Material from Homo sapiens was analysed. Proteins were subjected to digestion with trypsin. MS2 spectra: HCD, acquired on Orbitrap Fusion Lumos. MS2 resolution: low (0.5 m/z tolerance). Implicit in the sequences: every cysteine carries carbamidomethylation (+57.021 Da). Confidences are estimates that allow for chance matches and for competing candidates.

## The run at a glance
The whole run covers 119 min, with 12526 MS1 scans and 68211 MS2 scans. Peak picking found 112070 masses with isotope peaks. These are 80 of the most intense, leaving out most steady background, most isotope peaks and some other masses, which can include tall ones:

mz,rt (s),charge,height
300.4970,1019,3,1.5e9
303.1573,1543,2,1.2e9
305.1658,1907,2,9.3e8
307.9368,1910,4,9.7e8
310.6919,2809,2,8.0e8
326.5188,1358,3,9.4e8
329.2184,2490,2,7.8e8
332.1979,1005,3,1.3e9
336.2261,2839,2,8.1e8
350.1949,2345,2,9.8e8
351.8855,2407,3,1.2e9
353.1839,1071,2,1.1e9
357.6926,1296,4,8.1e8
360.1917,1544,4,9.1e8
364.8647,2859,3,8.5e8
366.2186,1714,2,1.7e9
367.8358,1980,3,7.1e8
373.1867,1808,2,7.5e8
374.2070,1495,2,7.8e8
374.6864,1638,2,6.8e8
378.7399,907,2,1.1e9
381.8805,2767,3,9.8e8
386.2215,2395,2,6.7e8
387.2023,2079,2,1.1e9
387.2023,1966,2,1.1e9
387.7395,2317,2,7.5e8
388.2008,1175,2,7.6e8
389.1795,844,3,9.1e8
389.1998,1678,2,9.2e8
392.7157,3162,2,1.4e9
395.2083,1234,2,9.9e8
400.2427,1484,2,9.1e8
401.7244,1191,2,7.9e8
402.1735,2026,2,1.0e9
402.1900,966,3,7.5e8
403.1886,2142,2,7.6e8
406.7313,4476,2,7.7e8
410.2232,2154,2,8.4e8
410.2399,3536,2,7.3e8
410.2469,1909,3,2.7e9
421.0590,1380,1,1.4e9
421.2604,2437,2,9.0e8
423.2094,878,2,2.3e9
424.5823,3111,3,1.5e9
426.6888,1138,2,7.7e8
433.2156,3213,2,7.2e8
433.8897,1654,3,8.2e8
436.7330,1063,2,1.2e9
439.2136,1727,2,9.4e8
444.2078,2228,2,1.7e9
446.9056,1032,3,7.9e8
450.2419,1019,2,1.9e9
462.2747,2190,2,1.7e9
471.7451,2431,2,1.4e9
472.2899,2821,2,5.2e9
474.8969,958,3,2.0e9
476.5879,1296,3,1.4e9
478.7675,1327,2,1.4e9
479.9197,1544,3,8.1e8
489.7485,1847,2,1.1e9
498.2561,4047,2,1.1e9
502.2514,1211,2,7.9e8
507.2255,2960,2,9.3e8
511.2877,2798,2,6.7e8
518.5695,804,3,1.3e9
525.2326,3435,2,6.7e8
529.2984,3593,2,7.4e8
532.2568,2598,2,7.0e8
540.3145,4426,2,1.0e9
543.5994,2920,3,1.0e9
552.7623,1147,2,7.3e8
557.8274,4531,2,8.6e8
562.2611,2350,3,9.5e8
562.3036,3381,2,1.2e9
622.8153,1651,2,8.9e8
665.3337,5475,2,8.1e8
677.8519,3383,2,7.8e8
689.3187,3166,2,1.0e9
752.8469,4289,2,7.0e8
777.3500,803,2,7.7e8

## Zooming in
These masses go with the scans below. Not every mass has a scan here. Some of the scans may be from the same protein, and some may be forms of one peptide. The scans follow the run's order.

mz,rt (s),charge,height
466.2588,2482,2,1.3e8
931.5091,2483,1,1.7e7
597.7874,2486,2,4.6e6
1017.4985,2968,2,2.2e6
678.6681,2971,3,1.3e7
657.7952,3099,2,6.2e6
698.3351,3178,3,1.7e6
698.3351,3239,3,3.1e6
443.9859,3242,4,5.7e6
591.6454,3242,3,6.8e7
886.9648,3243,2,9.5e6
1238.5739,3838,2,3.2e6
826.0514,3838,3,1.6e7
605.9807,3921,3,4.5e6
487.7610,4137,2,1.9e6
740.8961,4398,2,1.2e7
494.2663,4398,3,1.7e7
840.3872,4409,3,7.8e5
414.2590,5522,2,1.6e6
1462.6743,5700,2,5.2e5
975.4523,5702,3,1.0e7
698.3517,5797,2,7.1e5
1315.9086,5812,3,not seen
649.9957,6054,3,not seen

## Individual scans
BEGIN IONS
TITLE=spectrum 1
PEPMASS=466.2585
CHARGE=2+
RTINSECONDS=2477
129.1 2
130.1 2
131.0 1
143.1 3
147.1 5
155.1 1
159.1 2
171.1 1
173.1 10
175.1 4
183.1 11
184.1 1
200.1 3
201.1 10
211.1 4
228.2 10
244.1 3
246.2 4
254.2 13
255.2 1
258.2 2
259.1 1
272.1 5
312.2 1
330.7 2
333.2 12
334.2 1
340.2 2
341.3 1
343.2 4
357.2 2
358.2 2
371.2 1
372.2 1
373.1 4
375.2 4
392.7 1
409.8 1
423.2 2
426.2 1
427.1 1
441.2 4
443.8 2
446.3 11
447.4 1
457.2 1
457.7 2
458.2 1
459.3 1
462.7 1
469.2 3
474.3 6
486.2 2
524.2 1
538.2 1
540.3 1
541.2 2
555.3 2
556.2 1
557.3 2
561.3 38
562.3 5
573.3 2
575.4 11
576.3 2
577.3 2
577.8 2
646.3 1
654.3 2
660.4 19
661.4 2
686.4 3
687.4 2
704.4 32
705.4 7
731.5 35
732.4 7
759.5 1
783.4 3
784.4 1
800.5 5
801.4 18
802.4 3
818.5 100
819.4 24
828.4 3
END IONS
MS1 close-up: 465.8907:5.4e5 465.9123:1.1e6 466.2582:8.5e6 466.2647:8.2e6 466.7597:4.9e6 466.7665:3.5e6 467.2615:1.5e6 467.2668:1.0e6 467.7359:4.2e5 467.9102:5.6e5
Best match: INEEISVK, probability 0.99
Source protein: Heterogeneous nuclear ribonucleoprotein U-like protein 1 (HNRNPUL1, Q9BUJ2)
Identified fragments: y1 (147.1); y2 (246.2); y3 (333.2); y4 (446.3); y5 (575.4); y6 (704.4); y7 (818.5); b2 (228.2); b4 (486.2); y7-18 (800.5); y7-17 (801.4); b2-17 (211.1); b4-17 (469.2); a2 (200.1); y4 iso1 (447.4); y5 iso1 (576.3); y6 iso1 (705.4); y7-17 iso1 (802.4); y7 iso1 (819.4)

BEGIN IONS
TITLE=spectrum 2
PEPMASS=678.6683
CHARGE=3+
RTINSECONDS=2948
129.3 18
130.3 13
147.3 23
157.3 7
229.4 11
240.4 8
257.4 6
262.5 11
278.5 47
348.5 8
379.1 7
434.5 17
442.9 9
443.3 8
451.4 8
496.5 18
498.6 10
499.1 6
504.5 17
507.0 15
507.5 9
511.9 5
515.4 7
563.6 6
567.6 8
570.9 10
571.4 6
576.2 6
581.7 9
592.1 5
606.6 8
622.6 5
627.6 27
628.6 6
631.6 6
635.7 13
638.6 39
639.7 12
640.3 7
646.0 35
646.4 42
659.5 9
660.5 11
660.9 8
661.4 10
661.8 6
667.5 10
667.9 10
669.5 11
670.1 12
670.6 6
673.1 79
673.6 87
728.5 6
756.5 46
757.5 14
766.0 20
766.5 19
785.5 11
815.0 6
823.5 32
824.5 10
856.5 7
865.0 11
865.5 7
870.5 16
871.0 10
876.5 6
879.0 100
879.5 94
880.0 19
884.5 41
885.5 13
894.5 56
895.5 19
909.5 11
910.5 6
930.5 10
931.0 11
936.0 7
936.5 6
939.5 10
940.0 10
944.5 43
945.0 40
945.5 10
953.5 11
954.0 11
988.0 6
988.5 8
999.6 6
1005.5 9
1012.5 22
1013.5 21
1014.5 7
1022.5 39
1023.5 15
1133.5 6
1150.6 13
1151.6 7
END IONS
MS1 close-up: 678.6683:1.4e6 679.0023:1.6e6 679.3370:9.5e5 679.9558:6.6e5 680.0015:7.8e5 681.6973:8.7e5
Best match: RPLEMEQQQAYRPEMK, probability 0.99
Source protein: Heterogeneous nuclear ribonucleoprotein U-like protein 1 (HNRNPUL1, Q9BUJ2)
Identified fragments: y1 (147.3); y2 (278.5); y4 (504.5); y5 (660.5); y6 (823.5); y7 (894.5); y8 (1022.5); y8^2+ (511.9); y9 (1150.6); y9^2+ (576.2); y15^2+ (939.5); b4 (496.5); b5 (627.6); b6 (756.5); b7 (884.5); b7^2+ (442.9); b8 (1012.5); b8^2+ (507.0); b9^2+ (570.9); b10^2+ (606.6); b12^2+ (766.0); b14^2+ (879.0); b15^2+ (944.5); y7-18 (876.5); a6 (728.5); a1 or y1-18 (129.3); prec-18^3+ (673.1); b5 iso1 (628.6); b6 iso1 (757.5); y6 iso1 (824.5); b7 iso1 (885.5); y7 iso1 (895.5); y8 iso1 (1023.5); y9 iso1 (1151.6)

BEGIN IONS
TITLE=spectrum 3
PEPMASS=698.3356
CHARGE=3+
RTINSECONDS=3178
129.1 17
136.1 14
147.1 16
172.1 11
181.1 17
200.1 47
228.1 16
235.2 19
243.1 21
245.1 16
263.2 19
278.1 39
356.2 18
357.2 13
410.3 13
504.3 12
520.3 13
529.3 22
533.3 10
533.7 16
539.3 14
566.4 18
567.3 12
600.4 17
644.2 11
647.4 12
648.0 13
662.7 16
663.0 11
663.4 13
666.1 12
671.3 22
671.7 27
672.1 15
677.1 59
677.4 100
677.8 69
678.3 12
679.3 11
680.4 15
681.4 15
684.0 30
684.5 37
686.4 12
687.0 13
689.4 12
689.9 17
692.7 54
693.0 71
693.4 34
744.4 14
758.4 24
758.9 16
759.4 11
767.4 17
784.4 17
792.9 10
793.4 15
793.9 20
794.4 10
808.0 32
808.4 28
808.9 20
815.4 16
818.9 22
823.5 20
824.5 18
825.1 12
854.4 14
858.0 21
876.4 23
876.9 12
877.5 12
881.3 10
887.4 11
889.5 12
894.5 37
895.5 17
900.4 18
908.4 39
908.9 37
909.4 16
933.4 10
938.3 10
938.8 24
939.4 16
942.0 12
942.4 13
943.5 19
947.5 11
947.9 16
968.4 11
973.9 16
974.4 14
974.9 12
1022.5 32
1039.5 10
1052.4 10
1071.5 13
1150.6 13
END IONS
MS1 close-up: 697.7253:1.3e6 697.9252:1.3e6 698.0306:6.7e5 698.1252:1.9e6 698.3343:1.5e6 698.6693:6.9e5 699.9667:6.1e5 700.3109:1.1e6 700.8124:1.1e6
Against scan 2, this peptide measures about 59.00 Da heavier. Shared peaks include scan 2's y1, y2, y4, y6, y7, y8 and y9. Shifted by that mass, divided by the ion's charge: that scan's b5 to 686.4, b6 to 815.4, b7 to 943.5, b8 to 1071.5, b9^2+ to 600.4.
Best match: [Carbamyl]-RPLEM[Oxidation]EQQQAYRPEMK, probability 0.85
Source protein: Heterogeneous nuclear ribonucleoprotein U-like protein 1 (HNRNPUL1, Q9BUJ2)
Identified fragments: y1 (147.1); y2 (278.1); y4 (504.3); y6 (823.5); y7 (894.5); y8 (1022.5); y9 (1150.6); y15^2+ (947.5); b1 (200.1); b3 (410.3); b4 (539.3); b5 (686.4); b6 (815.4); b7 (943.5); b8 (1071.5); b9^2+ (600.4); b14^2+ (908.4); b15^2+ (973.9); y1-18 (129.1); a1 (172.1); prec-18^3+ (692.7); Imm-Y (136.1); y7 iso1 (895.5)

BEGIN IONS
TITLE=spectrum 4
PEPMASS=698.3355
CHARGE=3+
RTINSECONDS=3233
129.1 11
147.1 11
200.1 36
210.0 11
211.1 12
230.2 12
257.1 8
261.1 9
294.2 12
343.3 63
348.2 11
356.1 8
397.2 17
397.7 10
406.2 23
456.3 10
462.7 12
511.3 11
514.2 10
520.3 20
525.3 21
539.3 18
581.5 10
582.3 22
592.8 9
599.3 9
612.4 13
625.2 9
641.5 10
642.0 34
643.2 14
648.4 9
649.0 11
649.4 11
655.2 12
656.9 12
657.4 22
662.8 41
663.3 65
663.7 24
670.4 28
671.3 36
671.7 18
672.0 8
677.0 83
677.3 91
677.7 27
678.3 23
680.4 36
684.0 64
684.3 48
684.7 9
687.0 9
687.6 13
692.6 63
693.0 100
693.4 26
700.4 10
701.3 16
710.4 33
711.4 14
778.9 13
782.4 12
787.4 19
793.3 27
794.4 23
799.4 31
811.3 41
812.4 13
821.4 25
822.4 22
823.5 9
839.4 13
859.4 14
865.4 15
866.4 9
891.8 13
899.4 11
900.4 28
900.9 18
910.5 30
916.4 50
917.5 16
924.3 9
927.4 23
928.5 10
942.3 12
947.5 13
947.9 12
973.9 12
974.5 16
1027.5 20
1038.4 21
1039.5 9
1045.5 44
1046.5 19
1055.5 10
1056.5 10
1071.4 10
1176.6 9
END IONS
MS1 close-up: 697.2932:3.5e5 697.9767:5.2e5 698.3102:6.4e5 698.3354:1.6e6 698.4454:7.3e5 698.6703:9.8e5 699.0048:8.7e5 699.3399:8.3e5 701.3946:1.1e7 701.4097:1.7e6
Same precursor as scan 3. A modification may sit on another residue here, which would move the fragments between the two sites. The peaks in common include that scan's b1, b4, b15^2+, y1 and y15^2+.
Best match: [Carbamyl]-RPLEMEQQQAYRPEM[Oxidation]K, probability 0.75
Source protein: Heterogeneous nuclear ribonucleoprotein U-like protein 1 (HNRNPUL1, Q9BUJ2), if the peptide is right
Identified fragments: y1 (147.1); y2 (294.2); y4 (520.3); y6 (839.4); y7 (910.5); y8 (1038.4); y15^2+ (947.5); b1 (200.1); b4 (539.3); b5 (670.4); b6 (799.4); b7 (927.4); b8 (1055.5); b12^2+ (787.4); b14^2+ (900.4); b15^2+ (973.9); y1-18 (129.1); y3-17 (406.2); y6-18 (821.4); b6-17 (782.4); prec-18^3+ (692.6); b7 iso1 (928.5); y8 iso1 (1039.5)

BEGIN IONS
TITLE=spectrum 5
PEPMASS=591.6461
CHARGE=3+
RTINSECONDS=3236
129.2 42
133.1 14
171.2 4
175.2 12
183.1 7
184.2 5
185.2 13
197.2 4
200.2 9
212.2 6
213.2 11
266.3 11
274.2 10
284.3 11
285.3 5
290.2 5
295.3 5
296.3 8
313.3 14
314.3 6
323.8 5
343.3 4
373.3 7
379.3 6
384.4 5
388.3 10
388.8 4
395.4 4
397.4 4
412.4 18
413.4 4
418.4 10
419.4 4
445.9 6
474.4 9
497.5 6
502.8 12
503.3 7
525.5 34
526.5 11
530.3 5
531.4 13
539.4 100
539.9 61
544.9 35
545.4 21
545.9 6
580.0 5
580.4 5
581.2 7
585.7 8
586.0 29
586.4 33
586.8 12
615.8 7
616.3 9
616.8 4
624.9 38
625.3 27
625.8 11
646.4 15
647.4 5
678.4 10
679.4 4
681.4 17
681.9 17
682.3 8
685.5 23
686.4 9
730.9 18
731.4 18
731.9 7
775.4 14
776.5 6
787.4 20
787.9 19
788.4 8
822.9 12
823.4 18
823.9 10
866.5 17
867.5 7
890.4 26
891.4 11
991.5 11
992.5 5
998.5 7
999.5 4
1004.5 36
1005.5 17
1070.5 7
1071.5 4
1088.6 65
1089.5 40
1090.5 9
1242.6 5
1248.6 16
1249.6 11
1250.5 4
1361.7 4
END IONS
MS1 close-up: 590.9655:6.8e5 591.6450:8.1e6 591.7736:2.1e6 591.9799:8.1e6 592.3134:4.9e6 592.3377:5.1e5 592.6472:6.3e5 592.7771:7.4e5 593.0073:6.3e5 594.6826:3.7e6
Best match: KAIVICPTDEDLKDR, probability 0.99
Source protein: Heterogeneous nuclear ribonucleoprotein U-like protein 1 (HNRNPUL1, Q9BUJ2)
Identified fragments: y1 (175.2); y2 (290.2); y3 (418.4); y4 (531.4); y4^2+ (266.3); y5 (646.4); y5^2+ (323.8); y6 (775.4); y6^2+ (388.3); y7 (890.4); y7^2+ (445.9); y8 (991.5); y9 (1088.6); y9^2+ (544.9); y10 (1248.6); y10^2+ (624.9); y11 (1361.7); y11^2+ (681.4); y12^2+ (730.9); y13^2+ (787.4); y14^2+ (822.9); b2 (200.2); b3 (313.3); b4 (412.4); b6 (685.5); b6^2+ (343.3); b9 (998.5); b11 (1242.6); b12^2+ (678.4); y9-18 (1070.5); y10-18^2+ (615.8); b2-17 (183.1); b3-18 (295.3); b3-17 (296.3); b4-17 (395.4); a4 (384.4); b5 or y13^3+ (525.5); prec-18^3+ (586.0); b4 iso1 (413.4); y5 iso1 (647.4); b6 iso1 (686.4); y6 iso1 (776.5); y7 iso1 (891.4); y8 iso1 (992.5); b9 iso1 (999.5); y9 iso1 (1089.5); y10 iso1 (1249.6)

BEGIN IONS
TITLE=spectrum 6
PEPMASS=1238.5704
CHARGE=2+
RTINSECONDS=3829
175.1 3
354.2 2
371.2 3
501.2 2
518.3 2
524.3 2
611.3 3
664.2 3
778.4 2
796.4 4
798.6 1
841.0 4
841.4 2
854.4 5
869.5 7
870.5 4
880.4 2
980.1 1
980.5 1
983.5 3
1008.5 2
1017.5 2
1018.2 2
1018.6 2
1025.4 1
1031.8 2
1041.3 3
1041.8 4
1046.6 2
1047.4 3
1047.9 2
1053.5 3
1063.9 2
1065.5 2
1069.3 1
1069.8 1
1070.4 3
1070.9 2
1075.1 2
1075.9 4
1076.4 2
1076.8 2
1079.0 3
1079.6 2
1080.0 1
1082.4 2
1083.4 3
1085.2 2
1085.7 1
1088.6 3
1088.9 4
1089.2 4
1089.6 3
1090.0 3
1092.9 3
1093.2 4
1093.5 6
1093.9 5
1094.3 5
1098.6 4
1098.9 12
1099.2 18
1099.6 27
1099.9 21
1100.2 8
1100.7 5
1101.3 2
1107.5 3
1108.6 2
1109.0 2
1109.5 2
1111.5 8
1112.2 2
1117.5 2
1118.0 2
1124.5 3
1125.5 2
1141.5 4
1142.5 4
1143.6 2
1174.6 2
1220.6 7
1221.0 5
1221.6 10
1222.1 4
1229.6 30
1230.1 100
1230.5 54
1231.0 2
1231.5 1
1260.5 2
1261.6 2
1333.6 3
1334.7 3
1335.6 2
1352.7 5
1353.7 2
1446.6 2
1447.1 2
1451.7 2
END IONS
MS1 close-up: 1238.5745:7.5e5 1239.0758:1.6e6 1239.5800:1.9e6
Best match: QNQFYDTQVIKQENESGYER, probability 0.99
Source protein: Heterogeneous nuclear ribonucleoprotein U-like protein 1 (HNRNPUL1, Q9BUJ2)
Identified fragments: y1 (175.1); y5 (611.3); y7 (854.4); y8 (983.5); y9 (1111.5); y11 (1352.7); y14^2+ (841.0); y17^2+ (1053.5); y18^2+ (1117.5); b3 (371.2); b4 (518.3); b6 (796.4); b9 (1124.5); y9-18 (1093.5); y10-18 (1221.6); y11-18 (1334.7); b4-17 (501.2); b5-17 (664.2); b7-17 (880.4); b8-17 (1008.5); b9-17 (1107.5); b10-17 (1220.6); a7 (869.5); prec-18^2+ (1230.1); prec-17^2+ (1230.5); b9-17 iso1 (1108.6); b9 iso1 (1125.5); y11 iso1 (1353.7)

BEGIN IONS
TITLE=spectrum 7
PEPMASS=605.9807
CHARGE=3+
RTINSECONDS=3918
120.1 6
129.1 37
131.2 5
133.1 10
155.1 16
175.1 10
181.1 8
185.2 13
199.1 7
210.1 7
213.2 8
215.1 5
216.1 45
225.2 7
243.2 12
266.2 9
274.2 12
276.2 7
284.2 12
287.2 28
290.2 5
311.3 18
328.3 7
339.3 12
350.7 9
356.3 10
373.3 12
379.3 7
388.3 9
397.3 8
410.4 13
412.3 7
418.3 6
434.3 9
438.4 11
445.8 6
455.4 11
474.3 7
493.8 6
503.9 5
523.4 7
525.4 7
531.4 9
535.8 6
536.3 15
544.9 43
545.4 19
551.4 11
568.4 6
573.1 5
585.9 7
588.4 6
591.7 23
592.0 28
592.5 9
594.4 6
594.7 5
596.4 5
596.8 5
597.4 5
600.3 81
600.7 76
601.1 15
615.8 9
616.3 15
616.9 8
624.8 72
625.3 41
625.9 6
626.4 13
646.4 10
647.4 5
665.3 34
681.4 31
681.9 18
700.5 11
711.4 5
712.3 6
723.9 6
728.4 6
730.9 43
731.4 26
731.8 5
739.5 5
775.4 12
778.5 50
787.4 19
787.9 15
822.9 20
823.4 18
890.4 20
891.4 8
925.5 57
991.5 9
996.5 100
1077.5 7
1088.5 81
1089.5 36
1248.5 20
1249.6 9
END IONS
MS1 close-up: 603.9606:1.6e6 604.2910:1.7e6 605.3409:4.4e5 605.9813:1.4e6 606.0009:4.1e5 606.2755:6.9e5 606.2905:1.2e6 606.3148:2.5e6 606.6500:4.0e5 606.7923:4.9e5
Against scan 5, this peptide measures about 43.00 Da heavier. The peaks in common include that scan's y9, y9^2+, y10, y10^2+, y11^2+, y12^2+, y13^2+ and y14^2+. Shifted by that mass: scan 5's b2 to 243.2, b3 to 356.3, b4 to 455.4, b6 to 728.4.
Best match: [Carbamyl]-KAIVICPTDEDLKDR, probability 0.55 or K[Carbamyl]AIVICPTDEDLKDR, probability 0.30
Source protein: Heterogeneous nuclear ribonucleoprotein U-like protein 1 (HNRNPUL1, Q9BUJ2)
Identified fragments, assuming the first: y1 (175.1); y2 (290.2); y3 (418.3); y4 (531.4); y4^2+ (266.2); y5 (646.4); y6 (775.4); y6^2+ (388.3); y7 (890.4); y7^2+ (445.8); y8 (991.5); y9 (1088.5); y9^2+ (544.9); y10 (1248.5); y10^2+ (624.8); y11^2+ (681.4); y12^2+ (730.9); y13^2+ (787.4); y14^2+ (822.9); b2 (243.2); b3 (356.3); b4 (455.4); b5 (568.4); b6 (728.4); b10^2+ (585.9); b2-18 (225.2); b3-17 (339.3); b4-17 (438.4); b5-17 (551.4); b6-17 (711.4); a2 (215.1); a3 (328.3); prec-18^3+ (600.3); y5 iso1 (647.4); y7 iso1 (891.4); y9 iso1 (1089.5); y10 iso1 (1249.6)

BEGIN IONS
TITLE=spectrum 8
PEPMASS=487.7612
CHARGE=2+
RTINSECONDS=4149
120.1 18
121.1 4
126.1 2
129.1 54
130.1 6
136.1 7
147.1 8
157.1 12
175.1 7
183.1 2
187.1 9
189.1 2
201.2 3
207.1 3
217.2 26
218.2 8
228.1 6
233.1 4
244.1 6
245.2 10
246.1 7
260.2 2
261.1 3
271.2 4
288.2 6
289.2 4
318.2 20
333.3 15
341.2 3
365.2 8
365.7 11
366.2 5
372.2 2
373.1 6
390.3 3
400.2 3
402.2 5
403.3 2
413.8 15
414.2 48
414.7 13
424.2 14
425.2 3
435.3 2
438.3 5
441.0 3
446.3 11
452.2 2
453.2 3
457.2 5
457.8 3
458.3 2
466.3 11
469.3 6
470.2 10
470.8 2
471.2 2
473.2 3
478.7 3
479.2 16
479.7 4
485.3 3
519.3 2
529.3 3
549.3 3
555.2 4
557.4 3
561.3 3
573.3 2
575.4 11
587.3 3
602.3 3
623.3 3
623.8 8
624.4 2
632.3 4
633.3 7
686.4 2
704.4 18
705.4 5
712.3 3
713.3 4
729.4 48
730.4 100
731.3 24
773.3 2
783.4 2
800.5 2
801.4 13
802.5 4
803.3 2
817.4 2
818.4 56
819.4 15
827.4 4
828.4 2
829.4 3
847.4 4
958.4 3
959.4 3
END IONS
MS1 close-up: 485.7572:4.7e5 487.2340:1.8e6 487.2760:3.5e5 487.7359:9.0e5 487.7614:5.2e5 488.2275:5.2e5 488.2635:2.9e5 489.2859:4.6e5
Relative to scan 1, this peptide measures about 43.01 Da heavier. Recurring here: that scan's y1, y3, y4, y5, y6 and y7. Moved by the same mass: scan 1's b2 to 271.2, b4 to 529.3.
Best match: [Carbamyl]-INEEISVK, probability 0.90
Source protein: Heterogeneous nuclear ribonucleoprotein U-like protein 1 (HNRNPUL1, Q9BUJ2)
Identified fragments: y1 (147.1); y3 (333.3); y4 (446.3); y5 (575.4); y6 (704.4); y7 (818.4); b1 (157.1); b2 (271.2); b3 (400.2); b4 (529.3); b6 (729.4); y5-18 (557.4); y6-18 (686.4); y7-17 (801.4); b6-17 (712.3); a1 (129.1); a3 (372.2); y6 iso1 (705.4); y7-17 iso1 (802.5); y7 iso1 (819.4)

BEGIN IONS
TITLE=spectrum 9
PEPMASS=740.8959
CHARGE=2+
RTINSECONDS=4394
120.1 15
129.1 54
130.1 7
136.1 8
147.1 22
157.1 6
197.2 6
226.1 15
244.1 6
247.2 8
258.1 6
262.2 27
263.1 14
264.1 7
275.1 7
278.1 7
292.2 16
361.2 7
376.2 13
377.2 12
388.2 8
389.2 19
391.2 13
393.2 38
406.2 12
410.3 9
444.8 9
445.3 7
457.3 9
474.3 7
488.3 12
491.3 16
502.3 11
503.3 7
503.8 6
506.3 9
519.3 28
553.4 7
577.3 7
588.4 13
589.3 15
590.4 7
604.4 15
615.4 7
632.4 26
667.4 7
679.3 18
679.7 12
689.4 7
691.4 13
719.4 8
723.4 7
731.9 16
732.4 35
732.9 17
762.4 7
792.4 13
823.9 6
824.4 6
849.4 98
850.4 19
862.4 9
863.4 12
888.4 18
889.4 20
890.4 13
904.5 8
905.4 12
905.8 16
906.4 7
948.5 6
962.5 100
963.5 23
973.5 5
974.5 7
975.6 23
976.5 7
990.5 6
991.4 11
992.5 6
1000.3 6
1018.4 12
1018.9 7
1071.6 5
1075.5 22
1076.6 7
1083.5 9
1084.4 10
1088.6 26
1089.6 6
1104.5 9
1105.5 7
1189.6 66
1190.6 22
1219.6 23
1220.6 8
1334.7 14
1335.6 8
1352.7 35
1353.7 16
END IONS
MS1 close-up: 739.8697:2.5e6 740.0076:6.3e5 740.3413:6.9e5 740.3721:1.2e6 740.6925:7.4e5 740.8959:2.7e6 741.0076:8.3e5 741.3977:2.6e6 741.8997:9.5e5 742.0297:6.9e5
Best match: KYNILGTNAIMDK, probability 0.99
Source protein: Heterogeneous nuclear ribonucleoprotein U-like protein 1 (HNRNPUL1, Q9BUJ2)
Identified fragments: y1 (147.1); y2 (262.2); y3 (393.2); y4 (506.3); y5 (577.3); y6 (691.4); y7 (792.4); y8 (849.4); y9 (962.5); y10 (1075.5); y11 (1189.6); y12 (1352.7); b2 (292.2); b3 (406.2); b4 (519.3); b5 (632.4); b6 (689.4); b8 (904.5); b9 (975.6); b10 (1088.6); b11 (1219.6); b12 (1334.7); y1-18 (129.1); y2-18 (244.1); y3-17 (376.2); b2-17 (275.1); b3-18 (388.2); b3-17 (389.2); b4-17 (502.3); b5-17 (615.4); b10-17 (1071.6); a4 (491.3); a5 (604.4); y4-18 or b9^2+ (488.3); prec-18^2+ (731.9); Imm-Y (136.1); y8 iso1 (850.4); y9 iso1 (963.5); b9 iso1 (976.5); y10 iso1 (1076.6); b10 iso1 (1089.6); y11 iso1 (1190.6); b11 iso1 (1220.6); b12 iso1 (1335.6); y12 iso1 (1353.7)

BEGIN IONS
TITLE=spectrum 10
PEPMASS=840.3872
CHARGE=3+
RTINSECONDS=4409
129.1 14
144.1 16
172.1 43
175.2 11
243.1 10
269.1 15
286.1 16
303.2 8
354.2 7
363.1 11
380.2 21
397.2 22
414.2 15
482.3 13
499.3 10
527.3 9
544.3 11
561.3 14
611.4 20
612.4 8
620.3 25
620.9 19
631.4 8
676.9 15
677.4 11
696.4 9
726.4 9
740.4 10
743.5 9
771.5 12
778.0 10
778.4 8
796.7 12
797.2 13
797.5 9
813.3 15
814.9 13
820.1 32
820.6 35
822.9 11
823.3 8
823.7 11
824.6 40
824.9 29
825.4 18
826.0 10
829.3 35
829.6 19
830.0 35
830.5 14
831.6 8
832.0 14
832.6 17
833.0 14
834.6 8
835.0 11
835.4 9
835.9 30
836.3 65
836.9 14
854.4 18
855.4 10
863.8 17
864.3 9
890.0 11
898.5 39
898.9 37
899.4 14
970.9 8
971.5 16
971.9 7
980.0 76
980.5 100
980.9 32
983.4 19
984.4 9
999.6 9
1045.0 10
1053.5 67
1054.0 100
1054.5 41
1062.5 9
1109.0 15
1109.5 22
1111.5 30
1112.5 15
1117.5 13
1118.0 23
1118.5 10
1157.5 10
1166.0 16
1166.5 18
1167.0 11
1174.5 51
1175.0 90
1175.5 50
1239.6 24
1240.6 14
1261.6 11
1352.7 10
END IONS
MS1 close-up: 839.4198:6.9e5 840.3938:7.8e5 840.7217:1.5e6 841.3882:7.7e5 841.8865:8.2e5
Against scan 6, the neutral mass is about 43.01 Da heavier. Recurring here: scan 6's y1, y5, y7, y8, y9, y11, y17^2+ and y18^2+. Moved by the same mass: that scan's b3 to 414.2, b4 to 561.3.
Best match: [Carbamyl]-QNQFYDTQVIKQENESGYER, probability 0.90
Source protein: Heterogeneous nuclear ribonucleoprotein U-like protein 1 (HNRNPUL1, Q9BUJ2)
Identified fragments: y1 (175.2); y5 (611.4); y6 (740.4); y7 (854.4); y8 (983.4); y9 (1111.5); y10 (1239.6); y10^2+ (620.3); y11 (1352.7); y11^2+ (676.9); y12^2+ (726.4); y15^2+ (898.5); y16^2+ (980.5); y17^2+ (1053.5); y18^2+ (1117.5); y19^2+ (1175.0); b1 (172.1); b2 (286.1); b3 (414.2); b4 (561.3); b2-17 (269.1); b3-17 (397.2); b4-17 (544.3); b13-18^2+ (824.6); a1 (144.1); prec-18^3+ (834.6); y5 iso1 (612.4); y7 iso1 (855.4); y8 iso1 (984.4); y9 iso1 (1112.5); y10 iso1 (1240.6)

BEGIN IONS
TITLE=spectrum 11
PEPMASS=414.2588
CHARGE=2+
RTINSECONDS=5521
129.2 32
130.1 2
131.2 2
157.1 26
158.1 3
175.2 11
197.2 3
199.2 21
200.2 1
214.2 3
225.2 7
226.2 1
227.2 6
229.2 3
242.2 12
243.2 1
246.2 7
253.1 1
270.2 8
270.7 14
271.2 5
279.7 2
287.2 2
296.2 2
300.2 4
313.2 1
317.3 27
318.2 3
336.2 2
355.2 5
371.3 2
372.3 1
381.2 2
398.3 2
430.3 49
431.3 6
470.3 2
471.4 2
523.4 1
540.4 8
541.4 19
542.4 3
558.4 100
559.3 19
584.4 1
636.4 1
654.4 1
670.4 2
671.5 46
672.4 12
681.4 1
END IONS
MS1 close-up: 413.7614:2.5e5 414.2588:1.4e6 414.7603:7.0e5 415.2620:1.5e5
Best match: [Carbamyl]-LIQIAAR, probability 0.75
Source protein: Heterogeneous nuclear ribonucleoprotein U-like protein 1 (HNRNPUL1, Q9BUJ2), if the peptide is right
Identified fragments: y1 (175.2); y2 (246.2); y3 (317.3); y4 (430.3); y5 (558.4); y6 (671.5); y6^2+ (336.2); b1 (157.1); b2 (270.2); b3 (398.3); y2-17 (229.2); y3-17 (300.2); y5-18 (540.4); y5-17 (541.4); a1 (129.2); a2 (242.2); y4 iso1 (431.3); y5-17 iso1 (542.4); y5 iso1 (559.3); y6 iso1 (672.4)

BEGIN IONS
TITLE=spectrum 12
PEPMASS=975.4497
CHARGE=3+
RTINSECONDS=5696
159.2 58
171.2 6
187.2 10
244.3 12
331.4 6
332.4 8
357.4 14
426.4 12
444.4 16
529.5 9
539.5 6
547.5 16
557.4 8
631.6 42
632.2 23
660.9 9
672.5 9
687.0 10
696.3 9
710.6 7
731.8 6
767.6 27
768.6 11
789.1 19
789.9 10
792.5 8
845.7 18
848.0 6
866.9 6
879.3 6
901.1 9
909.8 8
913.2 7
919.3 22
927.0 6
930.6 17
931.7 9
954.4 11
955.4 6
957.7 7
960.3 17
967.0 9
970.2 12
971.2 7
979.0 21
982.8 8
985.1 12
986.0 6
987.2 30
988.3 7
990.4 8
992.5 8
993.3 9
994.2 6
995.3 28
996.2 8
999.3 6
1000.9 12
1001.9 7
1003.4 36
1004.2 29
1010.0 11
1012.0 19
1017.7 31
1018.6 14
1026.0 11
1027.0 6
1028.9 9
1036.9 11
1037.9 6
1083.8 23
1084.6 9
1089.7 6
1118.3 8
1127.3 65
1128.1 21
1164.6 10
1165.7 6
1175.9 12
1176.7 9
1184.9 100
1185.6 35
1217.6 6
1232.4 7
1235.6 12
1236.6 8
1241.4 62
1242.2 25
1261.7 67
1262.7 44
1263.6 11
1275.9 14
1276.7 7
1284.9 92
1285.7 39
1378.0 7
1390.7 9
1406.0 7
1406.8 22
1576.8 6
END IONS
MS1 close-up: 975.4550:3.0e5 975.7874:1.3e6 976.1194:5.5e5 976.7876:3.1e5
Best match: IGWSLDSCSTQLGEEPFSYGYGGTGKK, probability 0.99
Source protein: Heterogeneous nuclear ribonucleoprotein U-like protein 1 (HNRNPUL1, Q9BUJ2)
Identified fragments: y3 (332.4); y6 (547.5); y7 (710.6); y8 (767.6); y9 (930.6); y10 (1017.7); y11 (1164.6); y12 (1261.7); y12^2+ (631.6); y13 (1390.7); y13^2+ (696.3); y15 (1576.8); y15^2+ (789.1); y16^2+ (845.7); y17^2+ (909.8); y18^2+ (960.3); y19^2+ (1003.4); y20^2+ (1083.8); y21^2+ (1127.3); y22^2+ (1184.9); y23^2+ (1241.4); y24^2+ (1284.9); y25^2+ (1378.0); b2 (171.2); b3 (357.4); b4 (444.4); b5 (557.4); b6 (672.5); b8 (919.3); b11 (1235.6); b17^2+ (954.4); y13-18^2+ (687.0); y21-18^2+ (1118.3); b4-18 (426.4); b5-18 (539.5); b10-18 (1089.7); b11-18 (1217.6); y6-18 or a5 (529.5); Imm-W (159.2); y8 iso1 (768.6); y9 iso1 (931.7); y10 iso1 (1018.6); y11 iso1 (1165.7); b11 iso1 (1236.6); y12 iso1 (1262.7)

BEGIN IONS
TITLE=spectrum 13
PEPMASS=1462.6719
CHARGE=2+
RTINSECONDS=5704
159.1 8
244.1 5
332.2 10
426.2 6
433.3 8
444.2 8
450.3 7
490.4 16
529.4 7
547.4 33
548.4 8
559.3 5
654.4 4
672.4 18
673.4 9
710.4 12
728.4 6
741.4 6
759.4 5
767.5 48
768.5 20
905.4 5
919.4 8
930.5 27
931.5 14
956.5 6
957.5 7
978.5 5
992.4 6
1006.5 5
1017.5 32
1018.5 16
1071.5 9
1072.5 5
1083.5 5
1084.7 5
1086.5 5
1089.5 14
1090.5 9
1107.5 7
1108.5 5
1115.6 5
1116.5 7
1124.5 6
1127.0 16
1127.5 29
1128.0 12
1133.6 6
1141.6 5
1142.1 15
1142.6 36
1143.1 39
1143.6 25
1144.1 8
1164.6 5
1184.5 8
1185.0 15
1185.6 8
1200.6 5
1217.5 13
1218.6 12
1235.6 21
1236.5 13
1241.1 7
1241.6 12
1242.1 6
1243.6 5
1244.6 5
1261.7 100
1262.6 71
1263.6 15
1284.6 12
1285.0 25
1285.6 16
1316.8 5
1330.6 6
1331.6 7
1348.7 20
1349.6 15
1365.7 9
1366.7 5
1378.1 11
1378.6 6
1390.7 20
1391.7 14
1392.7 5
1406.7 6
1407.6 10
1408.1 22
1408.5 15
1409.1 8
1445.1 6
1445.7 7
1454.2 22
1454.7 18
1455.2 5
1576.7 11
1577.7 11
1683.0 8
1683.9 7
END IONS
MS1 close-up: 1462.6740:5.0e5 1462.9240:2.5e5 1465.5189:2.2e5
The same neutral mass as scan 12, in a different charge state and at about the same time. Shared peaks include that scan's y13, y15, y20^2+, y21^2+, y22^2+, y23^2+, y24^2+ and y25^2+.
Best match: IGWSLDSCSTQLGEEPFSYGYGGTGKK, probability 0.99
Source protein: Heterogeneous nuclear ribonucleoprotein U-like protein 1 (HNRNPUL1, Q9BUJ2)
Identified fragments: y3 (332.2); y4 (433.3); y5 (490.4); y6 (547.4); y7 (710.4); y8 (767.5); y9 (930.5); y10 (1017.5); y11 (1164.6); y12 (1261.7); y13 (1390.7); y15 (1576.7); y20^2+ (1083.5); y21^2+ (1127.0); y22^2+ (1185.0); y23^2+ (1241.1); y24^2+ (1284.6); y25^2+ (1378.1); b4 (444.2); b6 (672.4); b7 (759.4); b8 (919.4); b9 (1006.5); b10 (1107.5); b11 (1235.6); b12 (1348.7); y12-18 (1243.6); b4-18 (426.2); b6-18 (654.4); b7-18 (741.4); b10-18 (1089.5); b11-18 (1217.5); b12-18 (1330.6); b12-17 (1331.6); a9 (978.5); Imm-W (159.1); y6 iso1 (548.4); b6 iso1 (673.4); y8 iso1 (768.5); y9 iso1 (931.5); y10 iso1 (1018.5); b10-18 iso1 (1090.5); b10 iso1 (1108.5); b11 iso1 (1236.5); y12 iso1 (1262.6); b12 iso1 (1349.6); y13 iso1 (1391.7); y15 iso1 (1577.7)

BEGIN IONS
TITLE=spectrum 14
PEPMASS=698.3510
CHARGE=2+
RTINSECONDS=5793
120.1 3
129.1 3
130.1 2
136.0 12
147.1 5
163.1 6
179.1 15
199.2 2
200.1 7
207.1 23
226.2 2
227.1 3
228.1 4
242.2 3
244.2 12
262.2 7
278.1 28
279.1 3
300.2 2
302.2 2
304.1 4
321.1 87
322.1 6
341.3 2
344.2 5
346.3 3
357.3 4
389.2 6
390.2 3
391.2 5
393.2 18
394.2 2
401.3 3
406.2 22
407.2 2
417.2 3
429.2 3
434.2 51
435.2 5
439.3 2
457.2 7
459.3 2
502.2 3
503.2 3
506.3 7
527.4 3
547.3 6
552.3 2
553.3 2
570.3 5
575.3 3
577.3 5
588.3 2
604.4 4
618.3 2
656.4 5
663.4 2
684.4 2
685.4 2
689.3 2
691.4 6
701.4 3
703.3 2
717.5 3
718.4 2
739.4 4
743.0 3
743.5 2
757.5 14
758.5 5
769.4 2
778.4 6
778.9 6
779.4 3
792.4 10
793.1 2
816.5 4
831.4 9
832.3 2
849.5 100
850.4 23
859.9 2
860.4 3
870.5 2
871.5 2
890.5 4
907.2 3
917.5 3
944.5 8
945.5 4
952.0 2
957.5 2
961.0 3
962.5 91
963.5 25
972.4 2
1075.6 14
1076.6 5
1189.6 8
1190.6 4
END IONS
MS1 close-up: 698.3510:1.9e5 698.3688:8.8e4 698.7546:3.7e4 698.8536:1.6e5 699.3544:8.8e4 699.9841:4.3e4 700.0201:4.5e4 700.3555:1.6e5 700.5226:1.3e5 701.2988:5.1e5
Against scan 9, the neutral mass is about 85.09 Da lighter. Recurring here: scan 9's y4, y5, y6, y7, y8, y9, y10 and y11. Shifted by that mass: that scan's b2 to 207.1 (b1 here), b3 to 321.1 (b2 here), b4 to 434.2 (b3 here), b5 to 547.3 (b4 here), b6 to 604.4 (b5 here).
Best match: [Carbamyl]-YNILGTNAIMDK, probability 0.85
Source protein: Heterogeneous nuclear ribonucleoprotein U-like protein 1 (HNRNPUL1, Q9BUJ2)
Identified fragments: y1 (147.1); y2 (262.2); y3 (393.2); y4 (506.3); y5 (577.3); y6 (691.4); y7 (792.4); y8 (849.5); y9 (962.5); y10 (1075.6); y11 (1189.6); b1 (207.1); b2 (321.1); b3 (434.2); b4 (547.3); b5 (604.4); b8 (890.5); y1-18 (129.1); y2-18 (244.2); y8-18 (831.4); y9-18 (944.5); b2-17 (304.1); b3-17 (417.2); a1 (179.1); a3 (406.2); Imm-Y (136.0); y3 iso1 (394.2); b3 iso1 (435.2); y8 iso1 (850.4); y9 iso1 (963.5); y10 iso1 (1076.6); y11 iso1 (1190.6)

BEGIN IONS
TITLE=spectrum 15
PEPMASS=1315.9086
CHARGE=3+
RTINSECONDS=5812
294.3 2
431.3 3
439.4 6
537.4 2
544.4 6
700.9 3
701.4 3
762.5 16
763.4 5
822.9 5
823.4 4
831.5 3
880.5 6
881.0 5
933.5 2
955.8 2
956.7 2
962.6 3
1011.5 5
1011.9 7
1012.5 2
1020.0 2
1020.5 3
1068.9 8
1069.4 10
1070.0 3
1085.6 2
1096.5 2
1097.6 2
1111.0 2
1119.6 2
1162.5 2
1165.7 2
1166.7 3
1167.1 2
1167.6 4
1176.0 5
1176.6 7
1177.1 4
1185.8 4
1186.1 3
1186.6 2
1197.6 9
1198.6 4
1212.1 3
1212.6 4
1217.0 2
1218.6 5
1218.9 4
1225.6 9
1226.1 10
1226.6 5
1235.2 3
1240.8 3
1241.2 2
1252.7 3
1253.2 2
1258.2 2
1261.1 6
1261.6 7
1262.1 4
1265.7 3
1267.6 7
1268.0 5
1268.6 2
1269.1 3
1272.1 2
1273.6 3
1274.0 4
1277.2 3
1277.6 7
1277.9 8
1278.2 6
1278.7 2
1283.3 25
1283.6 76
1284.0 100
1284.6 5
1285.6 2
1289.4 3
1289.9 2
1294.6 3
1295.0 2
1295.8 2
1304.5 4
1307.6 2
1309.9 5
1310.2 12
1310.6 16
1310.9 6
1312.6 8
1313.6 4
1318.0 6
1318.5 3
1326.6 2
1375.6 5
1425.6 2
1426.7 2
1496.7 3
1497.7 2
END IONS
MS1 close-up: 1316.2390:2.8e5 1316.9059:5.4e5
Best match: RGRS[Phospho]PQPPAEEDEDDFDDTLVAIDTYNCDLHFK, probability 0.90
Source protein: Heterogeneous nuclear ribonucleoprotein U-like protein 1 (HNRNPUL1, Q9BUJ2)
Identified fragments: y2 (294.3); y3 (431.3); y4 (544.4); y7 (933.5); y8 (1096.5); y9 (1197.6); y10 (1312.6); y12 (1496.7); b4 (537.4); b6 (762.5); b18^2+ (1068.9); b19^2+ (1119.6); b21^2+ (1225.6); y10-18 (1294.6); b4-98 (439.4); b17-98^2+ (962.6); b18-98^2+ (1020.0); b22-98^2+ (1212.1); prec-98^3+ (1283.6); prec-18^3+ (1310.2); b6 iso1 (763.4); y9 iso1 (1198.6); y10 iso1 (1313.6); y12 iso1 (1497.7)

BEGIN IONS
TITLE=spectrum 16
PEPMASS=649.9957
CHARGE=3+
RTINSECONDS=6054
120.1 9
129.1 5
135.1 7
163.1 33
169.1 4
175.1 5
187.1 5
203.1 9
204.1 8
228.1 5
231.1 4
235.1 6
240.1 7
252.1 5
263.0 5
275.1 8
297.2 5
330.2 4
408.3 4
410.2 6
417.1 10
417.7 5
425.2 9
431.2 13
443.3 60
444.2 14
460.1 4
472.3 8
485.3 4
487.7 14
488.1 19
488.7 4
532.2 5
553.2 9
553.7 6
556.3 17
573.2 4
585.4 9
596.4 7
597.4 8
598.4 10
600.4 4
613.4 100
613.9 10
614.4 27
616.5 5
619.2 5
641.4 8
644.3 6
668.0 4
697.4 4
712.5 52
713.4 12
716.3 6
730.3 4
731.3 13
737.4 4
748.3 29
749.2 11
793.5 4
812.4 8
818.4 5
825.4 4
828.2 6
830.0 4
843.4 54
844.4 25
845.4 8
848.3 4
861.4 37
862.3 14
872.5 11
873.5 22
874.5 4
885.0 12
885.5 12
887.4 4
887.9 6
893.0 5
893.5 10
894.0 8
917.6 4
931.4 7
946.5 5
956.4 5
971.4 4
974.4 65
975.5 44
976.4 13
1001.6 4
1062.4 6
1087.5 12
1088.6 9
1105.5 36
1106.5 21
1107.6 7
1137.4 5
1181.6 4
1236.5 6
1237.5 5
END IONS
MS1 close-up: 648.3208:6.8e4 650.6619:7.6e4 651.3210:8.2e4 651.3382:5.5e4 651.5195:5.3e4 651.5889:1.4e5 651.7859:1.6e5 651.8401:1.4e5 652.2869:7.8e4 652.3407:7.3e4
Best match: [Carbamyl]-SKAECEILMMVGLPAAGK, probability 0.70 or SK[Carbamyl]AECEILMMVGLPAAGK, probability 0.15
Source protein: Heterogeneous nuclear ribonucleoprotein U-like protein 1 (HNRNPUL1, Q9BUJ2)
Identified fragments, assuming the first: y3 (275.1); y5 (443.3); y6 (556.3); y7 (613.4); y8 (712.5); y9 (843.4); y11 (1087.5); b3 (330.2); b5 (619.2); b6 (748.3); b7 (861.4); b9 (1105.5); b9^2+ (553.2); b10 (1236.5); y2-17 (187.1); y5-18 (425.2); y7-17 (596.4); b6-18 (730.3); b8-18 (956.4); a2 (231.1); a8 (946.5); b7^2+ or a4 (431.2); y10^2+ or b8^2+ (487.7); b8 or y10 (974.4); y5 iso1 (444.2); y8 iso1 (713.4); b6 iso1 (749.2); y9 iso1 (844.4); b7 iso1 (862.3); y11 iso1 (1088.6); b9 iso1 (1106.5); b10 iso1 (1237.5)

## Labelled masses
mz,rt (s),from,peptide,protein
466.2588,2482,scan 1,INEEISVK,HNRNPUL1
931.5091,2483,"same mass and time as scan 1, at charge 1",INEEISVK,HNRNPUL1
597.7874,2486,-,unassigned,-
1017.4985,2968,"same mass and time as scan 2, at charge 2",RPLEMEQQQAYRPEMK,HNRNPUL1
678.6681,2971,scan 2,RPLEMEQQQAYRPEMK,HNRNPUL1
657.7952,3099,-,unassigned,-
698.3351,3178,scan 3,[Carbamyl]-RPLEM[Oxidation]EQQQAYRPEMK,HNRNPUL1
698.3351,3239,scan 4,[Carbamyl]-RPLEMEQQQAYRPEM[Oxidation]K (uncertain),"HNRNPUL1, if the peptide is right"
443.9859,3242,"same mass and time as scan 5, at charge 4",KAIVICPTDEDLKDR,HNRNPUL1
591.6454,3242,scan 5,KAIVICPTDEDLKDR,HNRNPUL1
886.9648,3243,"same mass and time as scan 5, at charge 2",KAIVICPTDEDLKDR,HNRNPUL1
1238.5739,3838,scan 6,QNQFYDTQVIKQENESGYER,HNRNPUL1
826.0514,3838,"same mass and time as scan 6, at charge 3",QNQFYDTQVIKQENESGYER,HNRNPUL1
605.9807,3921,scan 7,[Carbamyl]-KAIVICPTDEDLKDR (site uncertain),HNRNPUL1
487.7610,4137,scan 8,[Carbamyl]-INEEISVK,HNRNPUL1
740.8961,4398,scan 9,KYNILGTNAIMDK,HNRNPUL1
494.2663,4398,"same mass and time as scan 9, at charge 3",KYNILGTNAIMDK,HNRNPUL1
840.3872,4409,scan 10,[Carbamyl]-QNQFYDTQVIKQENESGYER,HNRNPUL1
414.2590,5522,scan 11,[Carbamyl]-LIQIAAR (uncertain),"HNRNPUL1, if the peptide is right"
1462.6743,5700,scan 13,IGWSLDSCSTQLGEEPFSYGYGGTGKK,HNRNPUL1
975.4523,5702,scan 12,IGWSLDSCSTQLGEEPFSYGYGGTGKK,HNRNPUL1
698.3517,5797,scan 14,[Carbamyl]-YNILGTNAIMDK,HNRNPUL1
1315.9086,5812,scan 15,RGRS[Phospho]PQPPAEEDEDDFDDTLVAIDTYNCDLHFK,HNRNPUL1
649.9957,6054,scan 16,[Carbamyl]-SKAECEILMMVGLPAAGK (site uncertain),HNRNPUL1

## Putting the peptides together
- Scans 1, 2, 3, 5, 6, 7, 8, 9, 10, 12, 13, 14, 15 and 16: 9 peptides of Heterogeneous nuclear ribonucleoprotein U-like protein 1 (HNRNPUL1, Q9BUJ2). These scans cover residues 107-142, 191-223, 263-270, 284-310, 417-434, 449-461 and 527-541 of its 856 residues. Scans 4 and 11 may belong here too.